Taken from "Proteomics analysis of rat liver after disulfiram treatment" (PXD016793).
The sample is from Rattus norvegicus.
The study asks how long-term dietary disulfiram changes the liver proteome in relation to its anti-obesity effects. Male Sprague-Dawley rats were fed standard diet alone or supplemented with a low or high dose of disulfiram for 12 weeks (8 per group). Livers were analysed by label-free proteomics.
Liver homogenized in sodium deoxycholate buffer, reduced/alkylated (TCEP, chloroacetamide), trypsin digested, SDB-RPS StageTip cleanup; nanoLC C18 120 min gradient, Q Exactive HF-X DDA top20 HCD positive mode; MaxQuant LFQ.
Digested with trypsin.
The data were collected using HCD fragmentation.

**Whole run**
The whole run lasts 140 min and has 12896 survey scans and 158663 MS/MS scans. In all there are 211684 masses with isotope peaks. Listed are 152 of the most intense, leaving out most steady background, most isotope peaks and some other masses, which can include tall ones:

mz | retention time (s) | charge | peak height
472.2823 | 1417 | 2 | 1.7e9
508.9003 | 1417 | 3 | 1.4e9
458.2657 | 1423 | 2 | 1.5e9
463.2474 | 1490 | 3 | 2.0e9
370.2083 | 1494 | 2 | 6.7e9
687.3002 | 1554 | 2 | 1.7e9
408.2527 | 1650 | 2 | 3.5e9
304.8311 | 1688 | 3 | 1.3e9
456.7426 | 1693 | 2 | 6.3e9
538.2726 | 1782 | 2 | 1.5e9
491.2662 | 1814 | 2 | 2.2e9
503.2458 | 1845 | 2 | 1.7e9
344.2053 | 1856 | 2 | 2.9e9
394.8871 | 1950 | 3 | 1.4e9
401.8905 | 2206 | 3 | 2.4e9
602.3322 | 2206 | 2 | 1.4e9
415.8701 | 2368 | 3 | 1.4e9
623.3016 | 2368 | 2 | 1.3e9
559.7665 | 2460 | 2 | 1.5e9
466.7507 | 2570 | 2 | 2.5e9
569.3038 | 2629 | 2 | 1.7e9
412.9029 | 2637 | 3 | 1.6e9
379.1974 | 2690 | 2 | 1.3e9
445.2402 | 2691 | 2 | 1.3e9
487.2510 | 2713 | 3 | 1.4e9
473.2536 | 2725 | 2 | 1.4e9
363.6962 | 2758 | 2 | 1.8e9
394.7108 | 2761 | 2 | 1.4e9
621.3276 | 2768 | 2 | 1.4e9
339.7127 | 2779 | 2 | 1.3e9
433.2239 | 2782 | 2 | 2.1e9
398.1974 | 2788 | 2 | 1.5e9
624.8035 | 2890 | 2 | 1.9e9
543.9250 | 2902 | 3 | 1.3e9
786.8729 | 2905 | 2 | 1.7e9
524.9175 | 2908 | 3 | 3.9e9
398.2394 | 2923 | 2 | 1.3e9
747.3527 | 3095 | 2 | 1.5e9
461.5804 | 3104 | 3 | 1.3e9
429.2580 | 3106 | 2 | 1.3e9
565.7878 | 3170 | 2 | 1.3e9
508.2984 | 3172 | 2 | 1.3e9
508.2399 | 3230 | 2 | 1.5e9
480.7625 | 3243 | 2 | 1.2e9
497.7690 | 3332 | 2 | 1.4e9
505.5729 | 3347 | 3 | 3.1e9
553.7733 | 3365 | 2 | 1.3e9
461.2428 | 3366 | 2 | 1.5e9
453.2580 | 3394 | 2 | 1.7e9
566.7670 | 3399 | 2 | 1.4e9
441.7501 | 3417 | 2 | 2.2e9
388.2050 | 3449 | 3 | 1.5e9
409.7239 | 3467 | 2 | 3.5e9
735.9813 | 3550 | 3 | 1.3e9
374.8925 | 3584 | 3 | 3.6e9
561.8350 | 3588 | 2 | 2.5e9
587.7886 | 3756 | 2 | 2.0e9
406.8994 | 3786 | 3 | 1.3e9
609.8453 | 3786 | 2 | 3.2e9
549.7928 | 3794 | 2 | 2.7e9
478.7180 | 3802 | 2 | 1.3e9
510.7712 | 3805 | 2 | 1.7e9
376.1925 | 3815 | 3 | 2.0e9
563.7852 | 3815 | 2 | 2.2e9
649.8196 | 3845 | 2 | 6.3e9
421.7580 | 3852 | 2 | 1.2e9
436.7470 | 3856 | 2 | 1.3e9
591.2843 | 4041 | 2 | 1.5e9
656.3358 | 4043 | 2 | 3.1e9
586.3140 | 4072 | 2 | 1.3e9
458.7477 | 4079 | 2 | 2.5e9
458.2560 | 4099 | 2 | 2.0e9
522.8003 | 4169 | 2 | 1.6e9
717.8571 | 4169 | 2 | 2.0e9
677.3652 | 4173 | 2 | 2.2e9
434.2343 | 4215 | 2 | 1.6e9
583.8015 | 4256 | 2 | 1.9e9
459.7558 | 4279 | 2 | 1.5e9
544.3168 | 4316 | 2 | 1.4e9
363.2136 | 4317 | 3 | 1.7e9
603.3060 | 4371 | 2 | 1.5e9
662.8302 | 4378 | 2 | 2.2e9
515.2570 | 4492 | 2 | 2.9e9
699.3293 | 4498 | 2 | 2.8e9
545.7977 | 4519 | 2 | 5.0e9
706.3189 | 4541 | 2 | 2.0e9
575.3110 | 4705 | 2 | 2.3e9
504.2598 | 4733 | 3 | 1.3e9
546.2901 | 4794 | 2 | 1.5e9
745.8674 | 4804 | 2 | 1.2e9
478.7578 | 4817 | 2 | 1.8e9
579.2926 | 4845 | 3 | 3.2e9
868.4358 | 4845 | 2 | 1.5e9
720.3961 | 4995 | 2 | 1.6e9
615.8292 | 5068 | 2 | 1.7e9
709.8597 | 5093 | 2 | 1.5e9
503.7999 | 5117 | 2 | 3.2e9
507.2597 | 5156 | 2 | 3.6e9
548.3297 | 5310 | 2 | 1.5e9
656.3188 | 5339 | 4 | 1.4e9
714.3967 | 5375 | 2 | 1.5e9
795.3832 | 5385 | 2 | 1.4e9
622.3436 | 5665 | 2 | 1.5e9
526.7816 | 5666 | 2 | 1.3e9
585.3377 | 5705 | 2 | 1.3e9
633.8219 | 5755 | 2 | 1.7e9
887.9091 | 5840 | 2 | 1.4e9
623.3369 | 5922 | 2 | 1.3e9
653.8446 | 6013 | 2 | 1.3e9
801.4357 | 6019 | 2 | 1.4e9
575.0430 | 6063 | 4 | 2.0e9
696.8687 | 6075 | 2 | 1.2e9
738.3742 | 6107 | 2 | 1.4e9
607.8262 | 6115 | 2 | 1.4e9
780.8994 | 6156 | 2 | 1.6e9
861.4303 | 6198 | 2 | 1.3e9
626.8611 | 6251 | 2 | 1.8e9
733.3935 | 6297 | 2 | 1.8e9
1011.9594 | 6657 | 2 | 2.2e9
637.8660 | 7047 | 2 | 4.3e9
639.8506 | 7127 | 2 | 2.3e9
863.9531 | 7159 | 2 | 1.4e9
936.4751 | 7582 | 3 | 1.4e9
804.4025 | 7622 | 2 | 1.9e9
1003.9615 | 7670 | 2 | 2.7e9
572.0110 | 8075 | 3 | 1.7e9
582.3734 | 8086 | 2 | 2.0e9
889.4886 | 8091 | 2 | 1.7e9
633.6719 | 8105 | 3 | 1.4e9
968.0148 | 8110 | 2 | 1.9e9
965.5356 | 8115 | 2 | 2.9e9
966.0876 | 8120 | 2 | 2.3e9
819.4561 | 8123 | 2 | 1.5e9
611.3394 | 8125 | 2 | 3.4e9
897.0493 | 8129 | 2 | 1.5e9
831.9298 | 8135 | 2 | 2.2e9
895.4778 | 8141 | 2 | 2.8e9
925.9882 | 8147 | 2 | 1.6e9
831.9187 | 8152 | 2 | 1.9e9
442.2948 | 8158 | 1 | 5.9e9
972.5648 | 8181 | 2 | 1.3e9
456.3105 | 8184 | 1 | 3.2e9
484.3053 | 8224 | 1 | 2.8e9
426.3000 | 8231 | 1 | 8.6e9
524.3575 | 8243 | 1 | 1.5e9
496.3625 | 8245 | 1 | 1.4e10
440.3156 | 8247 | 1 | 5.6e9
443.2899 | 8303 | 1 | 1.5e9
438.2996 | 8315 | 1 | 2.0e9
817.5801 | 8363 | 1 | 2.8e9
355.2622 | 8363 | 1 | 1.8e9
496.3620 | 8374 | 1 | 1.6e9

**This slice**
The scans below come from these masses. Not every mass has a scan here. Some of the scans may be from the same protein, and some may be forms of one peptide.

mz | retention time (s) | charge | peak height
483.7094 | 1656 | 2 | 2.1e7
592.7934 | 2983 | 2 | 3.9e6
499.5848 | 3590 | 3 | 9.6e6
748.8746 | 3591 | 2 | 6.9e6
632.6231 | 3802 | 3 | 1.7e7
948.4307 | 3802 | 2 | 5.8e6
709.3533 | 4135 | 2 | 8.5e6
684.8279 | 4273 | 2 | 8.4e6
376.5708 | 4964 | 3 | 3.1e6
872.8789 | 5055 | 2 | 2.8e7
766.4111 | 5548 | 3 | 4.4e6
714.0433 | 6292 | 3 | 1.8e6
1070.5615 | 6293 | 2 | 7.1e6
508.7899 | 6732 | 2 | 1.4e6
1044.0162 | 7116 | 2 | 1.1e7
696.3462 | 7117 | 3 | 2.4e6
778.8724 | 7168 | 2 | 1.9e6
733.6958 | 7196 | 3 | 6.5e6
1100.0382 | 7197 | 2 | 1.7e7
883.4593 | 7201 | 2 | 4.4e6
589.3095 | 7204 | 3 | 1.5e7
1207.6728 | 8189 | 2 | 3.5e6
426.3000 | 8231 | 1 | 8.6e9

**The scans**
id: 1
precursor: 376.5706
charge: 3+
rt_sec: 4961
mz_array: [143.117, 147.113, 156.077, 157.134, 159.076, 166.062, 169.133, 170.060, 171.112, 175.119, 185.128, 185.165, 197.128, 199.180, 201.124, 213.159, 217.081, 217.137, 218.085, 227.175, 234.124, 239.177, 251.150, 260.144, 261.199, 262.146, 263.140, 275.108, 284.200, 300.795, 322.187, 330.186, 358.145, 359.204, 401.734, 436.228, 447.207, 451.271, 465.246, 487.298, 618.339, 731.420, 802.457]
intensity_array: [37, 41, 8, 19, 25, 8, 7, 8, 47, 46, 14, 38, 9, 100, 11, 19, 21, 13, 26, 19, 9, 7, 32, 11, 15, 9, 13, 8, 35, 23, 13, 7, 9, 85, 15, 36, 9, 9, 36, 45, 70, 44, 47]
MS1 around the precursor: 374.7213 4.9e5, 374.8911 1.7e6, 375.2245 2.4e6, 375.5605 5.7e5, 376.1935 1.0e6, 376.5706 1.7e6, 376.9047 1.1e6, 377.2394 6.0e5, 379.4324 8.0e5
First choice: LIVALMKPSR
Confidence in the match: 98%
Close rivals: none
Source protein: Annexin A5 (Anxa5, P14668)
Identified fragments: {"y1": 175.119, "y3": 359.204, "y4": 487.298, "y5": 618.339, "y6": 731.420, "y7": 802.457, "y7(2+)": 401.734, "y8(2+)": 451.271, "b2": 227.175, "a2": 199.180, "internal VA-CO": 143.117, "internal AL-CO": 157.134, "internal VA": 171.112, "internal AL": 185.128, "internal IV-CO": 185.165, "internal IV": 213.159, "internal MK": 260.144}

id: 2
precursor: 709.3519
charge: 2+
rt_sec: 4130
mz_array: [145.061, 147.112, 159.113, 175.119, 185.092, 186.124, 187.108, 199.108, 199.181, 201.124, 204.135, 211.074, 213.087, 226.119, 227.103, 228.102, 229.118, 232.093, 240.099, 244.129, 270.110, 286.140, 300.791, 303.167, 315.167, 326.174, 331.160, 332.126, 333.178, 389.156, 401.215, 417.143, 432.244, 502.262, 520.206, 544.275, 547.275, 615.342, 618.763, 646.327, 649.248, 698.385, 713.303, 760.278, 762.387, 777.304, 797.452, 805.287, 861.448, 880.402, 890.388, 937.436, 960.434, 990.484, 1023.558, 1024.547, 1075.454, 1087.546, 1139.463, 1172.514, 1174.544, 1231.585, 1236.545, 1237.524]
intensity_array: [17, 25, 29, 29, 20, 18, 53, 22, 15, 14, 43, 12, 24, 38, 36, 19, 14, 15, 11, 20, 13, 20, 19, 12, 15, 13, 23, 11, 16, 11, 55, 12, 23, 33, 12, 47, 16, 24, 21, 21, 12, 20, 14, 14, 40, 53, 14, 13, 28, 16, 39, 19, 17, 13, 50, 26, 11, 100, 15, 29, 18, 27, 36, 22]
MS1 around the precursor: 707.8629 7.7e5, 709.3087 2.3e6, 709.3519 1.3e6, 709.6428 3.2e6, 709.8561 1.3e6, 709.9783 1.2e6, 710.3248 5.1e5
First choice: VSGSPEVM[Oxidation]LTPER
Confidence in the match: 99%
Close rivals: none
Source protein: D-2-hydroxyglutarate dehydrogenase, mitochondrial (D2hgdh, P84850)
Identified fragments: {"y1": 175.119, "y3": 401.215, "y4": 502.262, "y5": 615.342, "y6": 762.387, "y7": 861.448, "y8": 990.484, "y9": 1087.546, "y9(2+)": 544.275, "y11": 1231.585, "b2": 187.108, "b3": 244.129, "b4": 331.160, "y6-CH4SO": 698.385, "y7-CH4SO": 797.452, "b3-H2O": 226.119, "a2": 159.113, "a4": 303.167, "internal SGS": 232.093, "internal PEV": 326.174}
Another precursor seems to contribute: M[Oxidation]EKDEQIPDGM[Oxidation]C[Carbamidomethyl]IDVEGK/3 at m/z 709.31, with y1 147.112, y2 204.135, y3 333.178, y4 432.244, b4 520.206, y5 547.275, b5 649.248, b6 777.304, b7 890.388

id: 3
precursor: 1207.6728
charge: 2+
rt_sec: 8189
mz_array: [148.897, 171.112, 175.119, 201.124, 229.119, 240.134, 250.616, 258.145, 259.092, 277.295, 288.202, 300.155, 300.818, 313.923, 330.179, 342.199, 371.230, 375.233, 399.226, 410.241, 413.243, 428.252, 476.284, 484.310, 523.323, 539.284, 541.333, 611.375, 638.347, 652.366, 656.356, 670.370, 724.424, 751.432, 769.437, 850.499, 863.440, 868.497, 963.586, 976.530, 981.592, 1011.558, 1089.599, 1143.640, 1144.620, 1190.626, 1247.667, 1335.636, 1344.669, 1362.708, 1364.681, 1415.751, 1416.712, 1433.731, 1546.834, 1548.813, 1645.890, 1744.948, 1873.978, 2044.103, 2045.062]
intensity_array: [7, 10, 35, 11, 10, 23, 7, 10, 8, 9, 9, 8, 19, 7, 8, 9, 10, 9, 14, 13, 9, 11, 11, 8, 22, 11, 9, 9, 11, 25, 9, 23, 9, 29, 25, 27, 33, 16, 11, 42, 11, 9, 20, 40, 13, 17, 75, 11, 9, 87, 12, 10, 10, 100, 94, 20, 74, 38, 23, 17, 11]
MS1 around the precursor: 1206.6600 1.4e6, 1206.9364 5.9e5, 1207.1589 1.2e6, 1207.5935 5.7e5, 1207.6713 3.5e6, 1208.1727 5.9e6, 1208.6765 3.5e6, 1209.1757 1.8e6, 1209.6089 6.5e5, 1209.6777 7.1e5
First choice: GTVLGLEVVLADGTILNC[Carbamidomethyl]LTSLR
Confidence in the match: 99%
Close rivals: none
Source protein: D-2-hydroxyglutarate dehydrogenase, mitochondrial (D2hgdh, P84850)
Identified fragments: {"y1": 175.119, "y2": 288.202, "y3": 375.233, "y4": 476.284, "y7": 863.440, "y8": 976.530, "y9": 1089.599, "y11": 1247.667, "y12": 1362.708, "y13": 1433.731, "y14": 1546.834, "y15": 1645.890, "y16": 1744.948, "y17": 1873.978, "y19": 2044.103, "b3": 258.145, "b4": 371.230, "b5": 428.252, "b6": 541.333, "b7": 670.370, "b8": 769.437, "b9": 868.497, "b10": 981.592, "y12-H2O": 1344.669, "y13-H2O": 1415.751, "y13-NH3": 1416.712, "b3-H2O": 240.134, "b5-H2O": 410.241, "b6-H2O": 523.323, "b7-H2O": 652.366, "b8-H2O": 751.432, "b9-H2O": 850.499, "b10-H2O": 963.586, "internal LG": 171.112, "internal TV": 201.124, "internal EV": 229.119, "internal GLE": 300.155, "internal LEV": 342.199}

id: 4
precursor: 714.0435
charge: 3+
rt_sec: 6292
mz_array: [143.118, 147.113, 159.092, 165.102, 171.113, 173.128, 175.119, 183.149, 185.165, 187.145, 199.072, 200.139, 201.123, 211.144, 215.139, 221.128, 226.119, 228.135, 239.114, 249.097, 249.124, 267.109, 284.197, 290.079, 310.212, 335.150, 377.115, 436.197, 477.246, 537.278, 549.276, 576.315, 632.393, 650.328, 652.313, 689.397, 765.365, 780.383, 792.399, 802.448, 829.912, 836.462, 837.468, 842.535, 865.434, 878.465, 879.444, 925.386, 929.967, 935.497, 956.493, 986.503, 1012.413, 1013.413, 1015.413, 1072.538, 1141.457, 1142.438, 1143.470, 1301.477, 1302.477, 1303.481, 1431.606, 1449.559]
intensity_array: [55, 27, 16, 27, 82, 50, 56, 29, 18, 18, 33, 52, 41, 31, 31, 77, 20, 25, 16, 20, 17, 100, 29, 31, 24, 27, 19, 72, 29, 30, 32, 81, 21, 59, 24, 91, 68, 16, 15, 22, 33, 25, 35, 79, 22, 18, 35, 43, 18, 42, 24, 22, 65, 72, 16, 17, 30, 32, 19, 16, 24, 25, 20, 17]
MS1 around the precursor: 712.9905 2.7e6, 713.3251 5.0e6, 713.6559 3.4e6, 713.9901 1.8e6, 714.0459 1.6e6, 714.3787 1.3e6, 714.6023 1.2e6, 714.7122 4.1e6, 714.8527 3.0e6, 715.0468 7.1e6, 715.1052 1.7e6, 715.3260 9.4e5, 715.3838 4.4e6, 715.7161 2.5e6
First choice: AVLPQENEGSGSEPLITGTLK
Confidence in the match: 90%
Close rivals: none
Source protein: Protein AMBP (Ambp, Q64240)
Identified fragments: {"y1": 147.113, "y6": 632.393, "y8": 842.535, "b2": 171.113, "b3": 284.197, "y4-NH3(2+)": 201.123, "a2": 143.118}
Another precursor seems to contribute: HEPLVLFC[Carbamidomethyl]ESC[Carbamidomethyl]DTLTC[Carbamidomethyl]R/3 at m/z 712.99, with y1 175.119, b2 267.109, y2 335.150, y3 436.197, b4 477.246, b5 576.315, y5 650.328, b6 689.397, b7 836.462, y7 925.386, y8 1012.413, y9 1141.457

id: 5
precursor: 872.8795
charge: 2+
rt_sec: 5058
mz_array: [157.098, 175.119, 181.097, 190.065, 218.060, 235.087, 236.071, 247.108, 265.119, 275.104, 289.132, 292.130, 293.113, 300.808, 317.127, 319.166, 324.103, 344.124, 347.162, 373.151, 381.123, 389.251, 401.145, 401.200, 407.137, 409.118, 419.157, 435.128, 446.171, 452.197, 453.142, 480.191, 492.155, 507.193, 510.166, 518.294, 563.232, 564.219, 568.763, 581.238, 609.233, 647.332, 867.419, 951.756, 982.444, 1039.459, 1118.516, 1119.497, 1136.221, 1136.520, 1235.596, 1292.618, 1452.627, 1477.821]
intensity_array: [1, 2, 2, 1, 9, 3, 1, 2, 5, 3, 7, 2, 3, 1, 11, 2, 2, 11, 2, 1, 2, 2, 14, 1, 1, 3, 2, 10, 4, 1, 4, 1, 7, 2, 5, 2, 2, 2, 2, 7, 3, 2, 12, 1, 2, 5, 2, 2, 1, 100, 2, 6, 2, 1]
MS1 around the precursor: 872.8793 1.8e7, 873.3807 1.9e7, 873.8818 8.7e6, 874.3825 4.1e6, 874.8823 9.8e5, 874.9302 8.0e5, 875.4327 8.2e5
First choice: EYC[Carbamidomethyl]GVPGDGYEELTR
Confidence in the match: 99%
Close rivals: none
Source protein: Protein AMBP (Ambp, Q64240)
Identified fragments: {"y1": 175.119, "y3": 389.251, "y4": 518.294, "y5": 647.332, "y7": 867.419, "y8": 982.444, "y9": 1039.459, "y10": 1136.520, "y10(2+)": 568.763, "y11": 1235.596, "y12": 1292.618, "y13": 1452.627, "b2": 293.113, "b3": 453.142, "b4": 510.166, "b5": 609.233, "y10-H2O": 1118.516, "y10-NH3": 1119.497, "b2-H2O": 275.104, "b3-H2O": 435.128, "b4-H2O": 492.155, "a2": 265.119, "a5": 581.238, "internal GV": 157.098, "internal C[Carbamidomethyl]G-CO": 190.065, "internal C[Carbamidomethyl]G": 218.060, "internal C[Carbamidomethyl]GV": 317.127, "internal YC[Carbamidomethyl]": 324.103, "internal YC[Carbamidomethyl]G": 381.123, "internal YC[Carbamidomethyl]GV": 480.191}

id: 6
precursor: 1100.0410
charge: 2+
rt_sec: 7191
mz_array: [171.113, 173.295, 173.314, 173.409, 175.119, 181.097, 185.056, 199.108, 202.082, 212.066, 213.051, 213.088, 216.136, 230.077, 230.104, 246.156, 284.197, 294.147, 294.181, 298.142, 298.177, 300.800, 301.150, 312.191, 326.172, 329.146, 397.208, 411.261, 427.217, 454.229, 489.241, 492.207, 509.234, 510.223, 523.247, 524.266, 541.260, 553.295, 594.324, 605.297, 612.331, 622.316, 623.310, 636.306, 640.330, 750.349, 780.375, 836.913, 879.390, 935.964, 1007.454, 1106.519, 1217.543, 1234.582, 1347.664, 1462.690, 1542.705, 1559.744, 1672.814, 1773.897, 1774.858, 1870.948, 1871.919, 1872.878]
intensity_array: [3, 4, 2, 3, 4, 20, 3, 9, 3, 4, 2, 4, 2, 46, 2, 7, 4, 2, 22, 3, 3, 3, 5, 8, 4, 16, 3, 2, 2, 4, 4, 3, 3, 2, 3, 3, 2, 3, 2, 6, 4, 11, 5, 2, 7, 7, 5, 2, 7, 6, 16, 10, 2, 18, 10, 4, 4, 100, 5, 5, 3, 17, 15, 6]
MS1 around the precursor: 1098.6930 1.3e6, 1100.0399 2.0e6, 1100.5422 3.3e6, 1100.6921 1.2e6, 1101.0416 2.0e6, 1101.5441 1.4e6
First choice: DNVPTLPDIQVQENFNEAR
Confidence in the match: 99%
Close rivals: none
Source protein: Protein AMBP (Ambp, Q64240)
Identified fragments: {"y1": 175.119, "y2": 246.156, "y4": 489.241, "y5": 636.306, "y6": 750.349, "y7": 879.390, "y8": 1007.454, "y9": 1106.519, "y10": 1234.582, "y11": 1347.664, "y12": 1462.690, "y13": 1559.744, "y13(2+)": 780.375, "y14": 1672.814, "y14(2+)": 836.913, "y16(2+)": 935.964, "b2": 230.077, "b3": 329.146, "b6": 640.330, "y10-NH3": 1217.543, "y13-NH3": 1542.705, "b2-H2O": 212.066, "b2-NH3": 213.051, "b5-H2O": 509.234, "b5-NH3": 510.223, "b6-H2O": 622.316, "b6-NH3": 623.310, "a2": 202.082, "a3": 301.150, "a6": 612.331, "internal PT-CO": 171.113, "internal PT-H2O": 181.097, "internal PT": 199.108, "internal PD": 213.088, "internal PTL-H2O": 294.181, "internal VPT": 298.177, "internal PTL": 312.191, "internal LPD": 326.172, "internal VPTL": 411.261, "internal TLPD": 427.217, "internal PDIQ": 454.229, "internal PDIQV": 553.295}

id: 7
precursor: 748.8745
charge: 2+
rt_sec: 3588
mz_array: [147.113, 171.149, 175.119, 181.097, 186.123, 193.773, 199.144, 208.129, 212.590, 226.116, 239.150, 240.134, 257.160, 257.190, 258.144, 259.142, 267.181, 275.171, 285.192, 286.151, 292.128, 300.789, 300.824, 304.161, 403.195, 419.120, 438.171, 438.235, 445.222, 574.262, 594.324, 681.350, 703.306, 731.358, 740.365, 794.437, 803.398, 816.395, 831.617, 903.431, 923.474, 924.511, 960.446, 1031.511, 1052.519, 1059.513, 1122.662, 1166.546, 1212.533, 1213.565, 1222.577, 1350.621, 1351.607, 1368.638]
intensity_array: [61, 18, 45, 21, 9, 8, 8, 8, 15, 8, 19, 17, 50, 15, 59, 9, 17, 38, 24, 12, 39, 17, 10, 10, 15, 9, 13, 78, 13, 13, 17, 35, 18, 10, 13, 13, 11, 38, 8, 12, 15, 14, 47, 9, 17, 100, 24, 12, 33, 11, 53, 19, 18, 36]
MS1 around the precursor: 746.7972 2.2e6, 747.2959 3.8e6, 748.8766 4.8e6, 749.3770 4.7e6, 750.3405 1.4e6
First choice: KGVC[Carbamidomethyl]EEISGVYQK
Confidence in the match: 99%
Close rivals: none
Source protein: Protein AMBP (Ambp, Q64240)
Identified fragments: {"y1": 147.113, "y2": 275.171, "y3": 438.235, "y5": 594.324, "y6": 681.350, "y7": 794.437, "y8": 923.474, "y9": 1052.519, "y10": 1212.533, "y12": 1368.638, "b2": 186.123, "b3": 285.192, "b4": 445.222, "b5": 574.262, "b6": 703.306, "b7": 816.395, "b8": 903.431, "b9": 960.446, "b10": 1059.513, "b11": 1222.577, "b12": 1350.621, "y2-H2O": 257.160, "y2-NH3": 258.144, "y12-NH3": 1351.607, "b3-H2O": 267.181, "a10": 1031.511, "parent-NH3(2+)": 740.365, "internal YQ": 292.128, "internal C[Carbamidomethyl]EE": 419.120}

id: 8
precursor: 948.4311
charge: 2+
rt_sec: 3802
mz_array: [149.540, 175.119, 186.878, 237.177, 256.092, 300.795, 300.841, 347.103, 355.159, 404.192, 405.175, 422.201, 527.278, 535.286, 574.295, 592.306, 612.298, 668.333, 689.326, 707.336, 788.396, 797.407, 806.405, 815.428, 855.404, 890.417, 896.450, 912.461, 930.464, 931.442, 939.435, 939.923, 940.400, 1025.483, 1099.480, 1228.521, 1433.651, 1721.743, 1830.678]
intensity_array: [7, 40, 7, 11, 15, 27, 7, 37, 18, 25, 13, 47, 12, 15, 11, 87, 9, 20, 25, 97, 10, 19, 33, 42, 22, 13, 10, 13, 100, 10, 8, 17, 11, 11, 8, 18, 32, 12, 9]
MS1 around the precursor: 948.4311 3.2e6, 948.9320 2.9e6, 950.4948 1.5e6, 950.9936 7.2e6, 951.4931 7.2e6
First choice: GEC[Carbamidomethyl]VPGDREVESTSFAR
Confidence in the match: 90%
Close rivals: none
Source protein: Protein AMBP (Ambp, Q64240)
Identified fragments: {"y1": 175.119, "y6": 668.333, "y8": 896.450, "y9": 1025.483, "y15(2+)": 855.404, "b3": 347.103, "b10": 1099.480, "b11": 1228.521, "b16": 1721.743, "y13-NH3": 1433.651, "parent-H2O(2+)": 939.435, "parent-NH3(2+)": 939.923}

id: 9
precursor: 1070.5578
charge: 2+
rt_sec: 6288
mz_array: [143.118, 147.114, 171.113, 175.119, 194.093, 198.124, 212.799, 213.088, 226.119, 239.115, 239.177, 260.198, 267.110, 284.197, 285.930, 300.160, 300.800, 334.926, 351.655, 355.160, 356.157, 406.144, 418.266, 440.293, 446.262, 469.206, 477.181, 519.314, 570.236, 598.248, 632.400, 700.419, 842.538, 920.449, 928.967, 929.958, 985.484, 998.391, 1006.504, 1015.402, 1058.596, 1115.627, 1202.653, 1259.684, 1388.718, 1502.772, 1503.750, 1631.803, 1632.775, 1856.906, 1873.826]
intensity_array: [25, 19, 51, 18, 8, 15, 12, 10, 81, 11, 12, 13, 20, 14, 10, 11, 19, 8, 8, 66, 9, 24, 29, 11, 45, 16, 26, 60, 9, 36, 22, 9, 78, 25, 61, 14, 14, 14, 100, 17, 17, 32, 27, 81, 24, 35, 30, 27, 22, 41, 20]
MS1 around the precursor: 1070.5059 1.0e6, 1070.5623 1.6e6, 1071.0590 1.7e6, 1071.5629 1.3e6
Same neutral mass as scan 4, in a different charge state and at about the same time. Shared peaks include scan 4's b2, b3, y1, y6 and y8.
First choice: AVLPQENEGSGSEPLITGTLK
Confidence in the match: 99%
Close rivals: none
Source protein: Protein AMBP (Ambp, Q64240)
Identified fragments: {"y1": 147.114, "y2": 260.198, "y4": 418.266, "y5": 519.314, "y6": 632.400, "y8": 842.538, "y10": 1058.596, "y11": 1115.627, "y12": 1202.653, "y13": 1259.684, "y14": 1388.718, "y15": 1502.772, "y16": 1631.803, "y18": 1856.906, "y18(2+)": 928.967, "b2": 171.113, "b3": 284.197, "b9-H2O": 920.449, "a2": 143.118, "internal PQ-CO": 198.124, "internal PQ": 226.119, "internal PQE": 355.160, "internal PQEN": 469.206, "internal PQENE": 598.248}

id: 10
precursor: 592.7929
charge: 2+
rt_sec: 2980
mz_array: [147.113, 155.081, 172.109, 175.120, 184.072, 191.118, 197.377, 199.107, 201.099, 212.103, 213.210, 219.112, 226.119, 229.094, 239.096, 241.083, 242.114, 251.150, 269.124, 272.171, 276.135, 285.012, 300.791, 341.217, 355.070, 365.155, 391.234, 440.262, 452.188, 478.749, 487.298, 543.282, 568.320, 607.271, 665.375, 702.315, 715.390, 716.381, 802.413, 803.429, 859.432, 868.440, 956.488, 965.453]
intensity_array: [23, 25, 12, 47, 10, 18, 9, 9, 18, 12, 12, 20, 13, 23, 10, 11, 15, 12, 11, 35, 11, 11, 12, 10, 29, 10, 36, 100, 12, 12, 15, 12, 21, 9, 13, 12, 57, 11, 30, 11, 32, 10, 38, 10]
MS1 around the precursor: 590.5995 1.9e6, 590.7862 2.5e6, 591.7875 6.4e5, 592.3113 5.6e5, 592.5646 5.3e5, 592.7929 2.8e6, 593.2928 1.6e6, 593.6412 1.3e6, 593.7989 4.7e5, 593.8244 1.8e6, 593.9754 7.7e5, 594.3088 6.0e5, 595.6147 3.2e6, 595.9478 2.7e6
First choice: GGGGPGSFQPAPR
Confidence in the match: 99%
Close rivals: none
Source protein: Transcriptional regulator protein Pur-beta (Purb, Q68A21)
Identified fragments: {"y1": 175.120, "y2": 272.171, "y4": 440.262, "y5": 568.320, "y6": 715.390, "y7": 802.413, "y8": 859.432, "y9": 956.488, "y9(2+)": 478.749, "b4": 229.094, "b6-H2O": 365.155, "b7-H2O": 452.188, "a4": 201.099, "internal GP": 155.081, "internal GGP": 212.103, "internal QP": 226.119, "internal PGS": 242.114, "internal GGGP": 269.124, "internal FQ": 276.135}

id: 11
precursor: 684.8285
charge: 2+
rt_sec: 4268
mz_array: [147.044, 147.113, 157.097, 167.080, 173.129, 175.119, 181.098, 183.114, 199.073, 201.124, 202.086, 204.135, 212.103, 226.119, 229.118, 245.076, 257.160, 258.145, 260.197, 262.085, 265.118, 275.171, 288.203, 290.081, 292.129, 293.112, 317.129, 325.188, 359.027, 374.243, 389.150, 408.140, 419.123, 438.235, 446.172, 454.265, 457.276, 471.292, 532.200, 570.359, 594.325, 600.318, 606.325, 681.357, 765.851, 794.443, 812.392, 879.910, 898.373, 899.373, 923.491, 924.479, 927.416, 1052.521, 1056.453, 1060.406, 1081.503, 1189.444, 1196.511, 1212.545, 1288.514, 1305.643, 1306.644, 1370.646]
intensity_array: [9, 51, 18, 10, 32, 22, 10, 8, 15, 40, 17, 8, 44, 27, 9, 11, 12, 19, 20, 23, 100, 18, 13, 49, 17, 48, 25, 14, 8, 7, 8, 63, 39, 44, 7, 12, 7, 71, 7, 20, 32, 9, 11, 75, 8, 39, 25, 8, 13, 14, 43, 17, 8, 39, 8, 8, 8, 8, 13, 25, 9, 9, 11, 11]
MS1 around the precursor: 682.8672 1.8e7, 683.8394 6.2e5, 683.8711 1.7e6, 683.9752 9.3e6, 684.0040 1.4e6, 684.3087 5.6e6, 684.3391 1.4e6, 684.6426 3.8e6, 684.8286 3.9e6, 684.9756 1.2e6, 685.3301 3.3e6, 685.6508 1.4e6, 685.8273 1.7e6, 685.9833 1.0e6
Compared with scan 7, the neutral mass is about 128.09 Da lighter. Recurring here: scan 7's y2, y3, y5, y6, y7, y8, y9 and y10. Shifted by that mass: that scan's b3 to 157.097 (b2 here), b4 to 317.129 (b3 here), b5 to 446.172 (b4 here).
First choice: GVC[Carbamidomethyl]EEISGVYQK
Confidence in the match: 99%
Close rivals: none
Source protein: Protein AMBP (Ambp, Q64240)
Identified fragments: {"y1": 147.113, "y2": 275.171, "y3": 438.235, "y5": 594.325, "y6": 681.357, "y7": 794.443, "y8": 923.491, "y9": 1052.521, "y10": 1212.545, "b2": 157.097, "b3": 317.129, "b4": 446.172, "y2-H2O": 257.160, "y2-NH3": 258.145, "internal VC[Carbamidomethyl]E": 389.150, "internal C[Carbamidomethyl]EE": 419.123}
Another precursor seems to contribute: YEDIC[Carbamidomethyl]PSTHNM[Oxidation]DVPNIK/3 at m/z 683.64, with y2 260.197, b2 293.112, y3 374.243, b3 408.140, y4 471.292, y5 570.359

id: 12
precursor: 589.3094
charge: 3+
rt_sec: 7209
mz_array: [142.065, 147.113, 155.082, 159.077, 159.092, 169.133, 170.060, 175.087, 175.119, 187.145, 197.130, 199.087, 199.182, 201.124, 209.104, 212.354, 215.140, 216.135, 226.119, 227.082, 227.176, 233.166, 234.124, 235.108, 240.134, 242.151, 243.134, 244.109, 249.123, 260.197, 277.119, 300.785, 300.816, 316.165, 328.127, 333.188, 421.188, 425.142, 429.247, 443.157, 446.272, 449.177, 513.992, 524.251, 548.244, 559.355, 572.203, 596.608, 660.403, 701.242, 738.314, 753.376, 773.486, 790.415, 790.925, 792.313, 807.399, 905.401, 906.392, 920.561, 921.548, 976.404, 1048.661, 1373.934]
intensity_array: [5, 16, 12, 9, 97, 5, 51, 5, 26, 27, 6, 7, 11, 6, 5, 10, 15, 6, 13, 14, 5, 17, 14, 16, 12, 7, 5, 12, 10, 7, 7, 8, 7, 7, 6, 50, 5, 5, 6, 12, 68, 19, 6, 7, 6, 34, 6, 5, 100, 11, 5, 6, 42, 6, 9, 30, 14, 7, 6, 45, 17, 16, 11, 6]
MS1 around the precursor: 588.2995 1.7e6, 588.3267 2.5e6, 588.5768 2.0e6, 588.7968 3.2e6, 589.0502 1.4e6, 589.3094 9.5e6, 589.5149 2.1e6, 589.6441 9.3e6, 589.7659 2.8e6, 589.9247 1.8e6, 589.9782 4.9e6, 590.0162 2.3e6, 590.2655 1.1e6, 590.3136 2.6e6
First choice: WGTDEEKFITILGTR
Confidence in the match: 99%
Close rivals: none
Source protein: Annexin A5 (Anxa5, P14668)
Identified fragments: {"y1": 175.119, "y3": 333.188, "y4": 446.272, "y5": 559.355, "y6": 660.403, "y7": 773.486, "y8": 920.561, "y9": 1048.661, "y14(2+)": 790.415, "b2": 244.109, "y3-NH3": 316.165, "y4-NH3": 429.247, "b8-NH3": 976.404, "internal GT": 159.077, "internal IT-CO": 187.145, "internal IT-H2O": 197.130, "internal IL-CO": 199.182, "internal IT": 215.140, "internal IL": 227.176, "immonium W": 159.092}

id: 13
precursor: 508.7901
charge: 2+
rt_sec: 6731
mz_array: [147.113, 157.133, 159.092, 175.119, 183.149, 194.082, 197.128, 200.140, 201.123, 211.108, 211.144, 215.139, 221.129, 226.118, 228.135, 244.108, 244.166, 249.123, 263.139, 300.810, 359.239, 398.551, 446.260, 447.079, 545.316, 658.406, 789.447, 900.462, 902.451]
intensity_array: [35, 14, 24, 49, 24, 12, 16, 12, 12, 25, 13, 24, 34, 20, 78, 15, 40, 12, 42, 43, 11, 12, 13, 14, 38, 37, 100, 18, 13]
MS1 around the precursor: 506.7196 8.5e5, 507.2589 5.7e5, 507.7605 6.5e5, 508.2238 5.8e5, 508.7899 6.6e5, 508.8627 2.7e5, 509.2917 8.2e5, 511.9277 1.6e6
First choice: VQMLWALR
Confidence in the match: 99%
Close rivals: none
Source protein: D-2-hydroxyglutarate dehydrogenase, mitochondrial (D2hgdh, P84850)
Identified fragments: {"y1": 175.119, "y3": 359.239, "y4": 545.316, "y5": 658.406, "y6": 789.447, "b2": 228.135, "y7-NH3": 900.462, "b2-NH3": 211.108, "a2": 200.140, "immonium W": 159.092}

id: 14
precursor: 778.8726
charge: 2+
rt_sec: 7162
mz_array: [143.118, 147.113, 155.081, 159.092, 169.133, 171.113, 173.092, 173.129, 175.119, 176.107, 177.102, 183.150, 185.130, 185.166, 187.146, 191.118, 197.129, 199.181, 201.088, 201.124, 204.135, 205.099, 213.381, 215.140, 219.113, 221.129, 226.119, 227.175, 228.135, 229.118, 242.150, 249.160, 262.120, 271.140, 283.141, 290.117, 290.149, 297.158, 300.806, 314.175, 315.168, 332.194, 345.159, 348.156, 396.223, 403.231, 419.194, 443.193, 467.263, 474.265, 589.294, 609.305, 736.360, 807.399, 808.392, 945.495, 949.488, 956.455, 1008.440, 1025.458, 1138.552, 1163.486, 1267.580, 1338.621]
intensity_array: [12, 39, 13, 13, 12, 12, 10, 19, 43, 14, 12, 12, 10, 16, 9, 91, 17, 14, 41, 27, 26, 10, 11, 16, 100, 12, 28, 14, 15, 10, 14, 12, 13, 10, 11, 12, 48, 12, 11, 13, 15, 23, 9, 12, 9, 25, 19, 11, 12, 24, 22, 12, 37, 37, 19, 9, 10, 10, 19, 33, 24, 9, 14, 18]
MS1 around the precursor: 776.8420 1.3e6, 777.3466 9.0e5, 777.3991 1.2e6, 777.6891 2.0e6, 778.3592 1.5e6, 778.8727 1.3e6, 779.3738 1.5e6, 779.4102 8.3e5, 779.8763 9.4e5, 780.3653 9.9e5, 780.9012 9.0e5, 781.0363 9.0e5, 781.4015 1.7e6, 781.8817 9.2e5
First choice: AFAELW[Dioxidation]AFDAAQGK
Confidence in the match: 90%
Close rivals: none
Source protein: Protein AMBP (Ambp, Q64240)
Identified fragments: {"y1": 147.113, "y2": 204.135, "y3": 332.194, "y4": 403.231, "y5": 474.265, "y6": 589.294, "y7": 736.360, "y8": 807.399, "y9": 1025.458, "y10": 1138.552, "y11": 1267.580, "y12": 1338.621, "b2": 219.113, "b3": 290.149, "b4": 419.194, "y3-NH3": 315.168, "y9-NH3": 1008.440, "a2": 191.118, "internal AE-CO": 173.092, "internal AE": 201.088, "internal AAQ": 271.140, "internal FAE": 348.156, "immonium W": 159.092}

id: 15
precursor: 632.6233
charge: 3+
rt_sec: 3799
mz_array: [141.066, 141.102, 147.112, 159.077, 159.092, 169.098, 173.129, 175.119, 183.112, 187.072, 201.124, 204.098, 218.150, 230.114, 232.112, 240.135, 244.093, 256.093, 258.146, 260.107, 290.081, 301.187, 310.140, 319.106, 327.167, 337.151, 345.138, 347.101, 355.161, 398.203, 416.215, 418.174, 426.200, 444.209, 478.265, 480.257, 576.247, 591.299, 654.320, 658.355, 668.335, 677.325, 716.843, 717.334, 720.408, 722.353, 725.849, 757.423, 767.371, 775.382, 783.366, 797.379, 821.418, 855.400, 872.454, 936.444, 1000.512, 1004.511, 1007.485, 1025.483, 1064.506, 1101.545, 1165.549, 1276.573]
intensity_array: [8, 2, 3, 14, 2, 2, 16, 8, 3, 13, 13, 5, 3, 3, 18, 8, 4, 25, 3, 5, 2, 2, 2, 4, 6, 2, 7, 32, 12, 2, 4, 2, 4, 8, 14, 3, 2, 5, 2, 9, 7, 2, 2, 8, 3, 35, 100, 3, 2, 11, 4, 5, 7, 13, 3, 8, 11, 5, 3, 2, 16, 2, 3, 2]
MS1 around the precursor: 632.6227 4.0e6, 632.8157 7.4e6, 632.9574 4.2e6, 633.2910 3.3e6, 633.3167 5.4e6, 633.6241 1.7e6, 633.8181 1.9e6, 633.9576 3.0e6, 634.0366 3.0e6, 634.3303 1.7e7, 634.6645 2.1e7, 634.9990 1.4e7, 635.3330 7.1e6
Same neutral mass as scan 8, in a different charge state and at about the same time. Shared peaks include scan 8's b3, y1, y6, y9 and y15(2+).
First choice: GEC[Carbamidomethyl]VPGDREVESTSFAR
Confidence in the match: 99%
Close rivals: none
Source protein: Protein AMBP (Ambp, Q64240)
Identified fragments: {"y1": 175.119, "y4": 480.257, "y6": 668.335, "y7": 797.379, "y9": 1025.483, "y10(2+)": 591.299, "y12(2+)": 677.325, "y13(2+)": 725.849, "y14(2+)": 775.382, "y15(2+)": 855.400, "b2": 187.072, "b3": 347.101, "y9-H2O": 1007.485, "y13-H2O(2+)": 716.843, "y13-NH3(2+)": 717.334, "a2": 159.077, "a3": 319.106, "internal C[Carbamidomethyl]V-CO": 232.112, "internal C[Carbamidomethyl]V": 260.107, "internal EC[Carbamidomethyl]": 290.081, "internal PGDREV": 654.320}
Another precursor seems to contribute: VTGADVPM[Oxidation]PYAK/2 at m/z 632.82, with y1 147.112, b2 201.124, y2 218.150, b3 258.146, b5 444.209, y4 478.265, y6 722.353, y7 821.418, y8 936.444, y10 1064.506, y11 1165.549

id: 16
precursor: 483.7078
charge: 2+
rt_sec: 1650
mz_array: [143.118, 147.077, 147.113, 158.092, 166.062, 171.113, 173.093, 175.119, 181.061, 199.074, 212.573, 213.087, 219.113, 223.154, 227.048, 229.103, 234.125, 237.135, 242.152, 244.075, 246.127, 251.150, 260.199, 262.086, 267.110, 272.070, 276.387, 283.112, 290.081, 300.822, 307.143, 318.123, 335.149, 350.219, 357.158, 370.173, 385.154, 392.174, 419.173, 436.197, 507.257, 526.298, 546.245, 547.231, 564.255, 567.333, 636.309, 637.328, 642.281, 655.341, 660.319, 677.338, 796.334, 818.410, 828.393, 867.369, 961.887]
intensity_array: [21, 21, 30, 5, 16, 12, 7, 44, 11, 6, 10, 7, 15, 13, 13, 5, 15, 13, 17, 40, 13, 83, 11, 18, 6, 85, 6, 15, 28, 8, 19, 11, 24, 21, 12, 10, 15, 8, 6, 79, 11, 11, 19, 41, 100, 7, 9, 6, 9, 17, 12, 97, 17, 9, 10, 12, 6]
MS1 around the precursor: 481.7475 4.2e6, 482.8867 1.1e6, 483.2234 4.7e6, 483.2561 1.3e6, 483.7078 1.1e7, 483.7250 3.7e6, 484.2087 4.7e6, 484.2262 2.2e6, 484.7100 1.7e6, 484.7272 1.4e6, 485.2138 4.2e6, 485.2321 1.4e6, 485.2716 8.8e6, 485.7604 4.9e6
First choice: EC[Carbamidomethyl]LQTC[Carbamidomethyl]R
Confidence in the match: 90%
Close rivals: none
Source protein: Protein AMBP (Ambp, Q64240)
Identified fragments: {"y1": 175.119, "y2": 335.149, "y3": 436.197, "y4": 564.255, "y5": 677.338, "b2": 290.081, "y1-NH3": 158.092, "y2-NH3": 318.123, "y3-NH3": 419.173, "y4-H2O": 546.245, "y4-NH3": 547.231, "y5-NH3": 660.319, "b2-H2O": 272.070, "b3-H2O": 385.154, "a2": 262.086, "internal LQ": 242.152}

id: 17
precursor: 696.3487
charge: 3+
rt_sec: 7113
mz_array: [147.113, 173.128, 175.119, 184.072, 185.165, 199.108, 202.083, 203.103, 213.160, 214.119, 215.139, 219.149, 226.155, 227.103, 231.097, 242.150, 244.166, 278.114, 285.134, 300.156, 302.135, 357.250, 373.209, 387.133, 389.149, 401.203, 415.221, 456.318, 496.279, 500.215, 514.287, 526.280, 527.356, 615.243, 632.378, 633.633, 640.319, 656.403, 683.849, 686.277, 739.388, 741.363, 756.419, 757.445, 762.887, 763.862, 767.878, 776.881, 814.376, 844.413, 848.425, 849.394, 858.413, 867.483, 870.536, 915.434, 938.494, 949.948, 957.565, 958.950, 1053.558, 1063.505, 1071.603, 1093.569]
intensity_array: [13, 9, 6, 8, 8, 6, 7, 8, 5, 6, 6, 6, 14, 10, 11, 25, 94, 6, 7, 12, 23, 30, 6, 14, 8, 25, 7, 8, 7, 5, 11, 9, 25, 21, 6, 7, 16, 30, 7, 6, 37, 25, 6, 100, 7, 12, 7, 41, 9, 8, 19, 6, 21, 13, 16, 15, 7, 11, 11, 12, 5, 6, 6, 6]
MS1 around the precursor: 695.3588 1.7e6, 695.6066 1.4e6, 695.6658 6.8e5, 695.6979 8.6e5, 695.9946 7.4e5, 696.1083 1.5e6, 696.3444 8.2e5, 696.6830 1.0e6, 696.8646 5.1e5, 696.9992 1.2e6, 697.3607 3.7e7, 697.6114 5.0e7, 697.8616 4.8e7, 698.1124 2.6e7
First choice: VITDPEQLQTC[Carbamidomethyl]NVDWLR
Confidence in the match: 90%
Close rivals: none
Source protein: D-2-hydroxyglutarate dehydrogenase, mitochondrial (D2hgdh, P84850)
Identified fragments: {"y1": 175.119, "y8": 1063.505, "b2": 213.160, "b5": 526.280, "a2": 185.165}

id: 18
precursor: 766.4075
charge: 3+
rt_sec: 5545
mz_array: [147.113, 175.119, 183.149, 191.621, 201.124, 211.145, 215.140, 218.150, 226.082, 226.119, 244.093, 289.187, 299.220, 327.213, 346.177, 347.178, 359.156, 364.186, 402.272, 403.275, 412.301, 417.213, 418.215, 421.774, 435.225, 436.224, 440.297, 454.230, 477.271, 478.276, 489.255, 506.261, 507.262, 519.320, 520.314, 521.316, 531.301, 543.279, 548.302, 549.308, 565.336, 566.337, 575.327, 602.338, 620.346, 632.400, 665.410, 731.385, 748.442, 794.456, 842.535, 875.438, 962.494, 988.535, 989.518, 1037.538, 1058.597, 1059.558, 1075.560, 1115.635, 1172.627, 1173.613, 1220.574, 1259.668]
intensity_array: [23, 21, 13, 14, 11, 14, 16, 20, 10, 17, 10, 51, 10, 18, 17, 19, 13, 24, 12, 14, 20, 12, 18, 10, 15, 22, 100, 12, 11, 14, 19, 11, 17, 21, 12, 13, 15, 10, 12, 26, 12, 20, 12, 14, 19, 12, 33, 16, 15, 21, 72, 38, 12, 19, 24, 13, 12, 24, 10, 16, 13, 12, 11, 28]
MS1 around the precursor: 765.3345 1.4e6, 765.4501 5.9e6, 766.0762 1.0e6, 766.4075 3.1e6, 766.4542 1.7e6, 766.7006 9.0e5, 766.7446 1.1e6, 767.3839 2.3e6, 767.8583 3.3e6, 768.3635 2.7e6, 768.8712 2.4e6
First choice: RAVLPQENEGSGSEPLITGTLK selected as M+1
Confidence in the match: 98%
Close rivals: none
Source protein: Protein AMBP (Ambp, Q64240)
Identified fragments: {"y1": 147.113, "y5": 519.320, "y6": 632.400, "y8": 842.535, "y8(2+)": 421.774, "y10": 1058.597, "y11": 1115.635, "y13": 1259.668, "b3": 327.213, "b4": 440.297, "b6": 665.410, "b7": 794.456, "b9": 1037.538, "b21(2+)": 1075.560, "y4-NH3(2+)": 201.124, "y11-H2O(2+)": 549.308, "b5-NH3": 520.314, "a3": 299.220, "a4": 412.301, "b5-NH3+i": 521.316}

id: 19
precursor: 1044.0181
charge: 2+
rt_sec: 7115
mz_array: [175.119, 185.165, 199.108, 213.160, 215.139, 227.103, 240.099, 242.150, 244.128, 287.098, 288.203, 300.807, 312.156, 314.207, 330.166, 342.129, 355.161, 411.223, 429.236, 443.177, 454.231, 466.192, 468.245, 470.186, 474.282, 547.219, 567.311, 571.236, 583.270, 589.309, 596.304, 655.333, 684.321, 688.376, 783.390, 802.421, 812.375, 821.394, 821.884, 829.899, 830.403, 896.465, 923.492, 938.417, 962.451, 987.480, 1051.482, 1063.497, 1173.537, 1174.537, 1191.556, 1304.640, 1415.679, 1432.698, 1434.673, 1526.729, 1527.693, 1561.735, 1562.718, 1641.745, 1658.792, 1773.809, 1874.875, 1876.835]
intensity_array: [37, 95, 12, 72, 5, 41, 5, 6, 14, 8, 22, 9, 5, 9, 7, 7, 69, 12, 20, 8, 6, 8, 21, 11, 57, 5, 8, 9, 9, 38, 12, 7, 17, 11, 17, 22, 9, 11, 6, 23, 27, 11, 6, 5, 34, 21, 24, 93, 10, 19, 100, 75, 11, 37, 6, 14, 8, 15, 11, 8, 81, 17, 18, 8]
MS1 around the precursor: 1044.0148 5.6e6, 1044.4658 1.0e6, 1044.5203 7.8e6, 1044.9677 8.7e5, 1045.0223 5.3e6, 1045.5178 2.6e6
Same neutral mass as scan 17, at another charge and at about the same time. The peaks in common include that scan's b2, y1 and y8.
First choice: VITDPEQLQTC[Carbamidomethyl]NVDWLR
Confidence in the match: 99%
Close rivals: none
Source protein: D-2-hydroxyglutarate dehydrogenase, mitochondrial (D2hgdh, P84850)
Identified fragments: {"y1": 175.119, "y2": 288.203, "y3": 474.282, "y4": 589.309, "y5": 688.376, "y6": 802.421, "y7": 962.451, "y8": 1063.497, "y9": 1191.556, "y10": 1304.640, "y11": 1432.698, "y12": 1561.735, "y13": 1658.792, "y13(2+)": 829.899, "y14": 1773.809, "y15": 1874.875, "b2": 213.160, "b3": 314.207, "b4": 429.236, "b6": 655.333, "b7": 783.390, "b8": 896.465, "y9-H2O": 1173.537, "y9-NH3": 1174.537, "y11-NH3": 1415.679, "y13-NH3(2+)": 821.394, "b4-H2O": 411.223, "a2": 185.165, "internal PE-CO": 199.108, "internal IT": 215.139, "internal PE": 227.103, "internal QL": 242.150, "internal ITD-H2O": 312.156, "internal ITD": 330.166, "internal DPE": 342.129, "internal PEQ": 355.161, "internal TDPE": 443.177, "internal PEQL": 468.245, "internal DPEQ": 470.186, "internal PEQLQ": 596.304, "y13(2+)+i": 830.403}

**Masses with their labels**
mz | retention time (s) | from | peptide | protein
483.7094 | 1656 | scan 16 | EC[Carbamidomethyl]LQTC[Carbamidomethyl]R | Ambp
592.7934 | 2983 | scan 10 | GGGGPGSFQPAPR | Purb
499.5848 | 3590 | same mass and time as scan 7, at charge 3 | KGVC[Carbamidomethyl]EEISGVYQK | Ambp
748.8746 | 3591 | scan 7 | KGVC[Carbamidomethyl]EEISGVYQK | Ambp
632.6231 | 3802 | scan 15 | GEC[Carbamidomethyl]VPGDREVESTSFAR | Ambp
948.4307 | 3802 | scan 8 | GEC[Carbamidomethyl]VPGDREVESTSFAR | Ambp
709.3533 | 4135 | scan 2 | VSGSPEVM[Oxidation]LTPER | D2hgdh
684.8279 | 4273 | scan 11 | GVC[Carbamidomethyl]EEISGVYQK | Ambp
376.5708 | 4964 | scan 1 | LIVALMKPSR | Anxa5
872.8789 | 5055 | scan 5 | EYC[Carbamidomethyl]GVPGDGYEELTR | Ambp
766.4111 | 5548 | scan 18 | RAVLPQENEGSGSEPLITGTLK selected as M+1 | Ambp
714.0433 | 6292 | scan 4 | AVLPQENEGSGSEPLITGTLK | Ambp
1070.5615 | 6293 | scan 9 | AVLPQENEGSGSEPLITGTLK | Ambp
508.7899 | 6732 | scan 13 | VQMLWALR | D2hgdh
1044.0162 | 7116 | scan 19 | VITDPEQLQTC[Carbamidomethyl]NVDWLR | D2hgdh
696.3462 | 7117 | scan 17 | VITDPEQLQTC[Carbamidomethyl]NVDWLR | D2hgdh
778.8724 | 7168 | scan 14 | AFAELW[Dioxidation]AFDAAQGK | Ambp
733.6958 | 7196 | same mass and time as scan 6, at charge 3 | DNVPTLPDIQVQENFNEAR | Ambp
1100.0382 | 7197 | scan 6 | DNVPTLPDIQVQENFNEAR | Ambp
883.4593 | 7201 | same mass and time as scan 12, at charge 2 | WGTDEEKFITILGTR | Anxa5
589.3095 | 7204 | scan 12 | WGTDEEKFITILGTR | Anxa5
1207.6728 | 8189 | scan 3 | GTVLGLEVVLADGTILNC[Carbamidomethyl]LTSLR | D2hgdh
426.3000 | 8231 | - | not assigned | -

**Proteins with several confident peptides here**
- Scans 1 and 12: 2 peptides of Annexin A5 (Anxa5, P14668). These scans cover residues 78-87 and 185-199 of its 319 residues.
- Scans 2, 3, 13, 17 and 19: 4 peptides of D-2-hydroxyglutarate dehydrogenase, mitochondrial (D2hgdh, P84850). These scans cover residues 53-65, 92-108, 235-257 and 393-400 of its 535 residues.
- Scans 4, 5, 6, 7, 8, 9, 11, 14, 15, 16 and 18: 9 peptides of Protein AMBP (Ambp, Q64240). These scans cover residues 20-38, 87-99, 185-201, 204-225, 275-281, 297-310 and 334-348 of its 349 residues.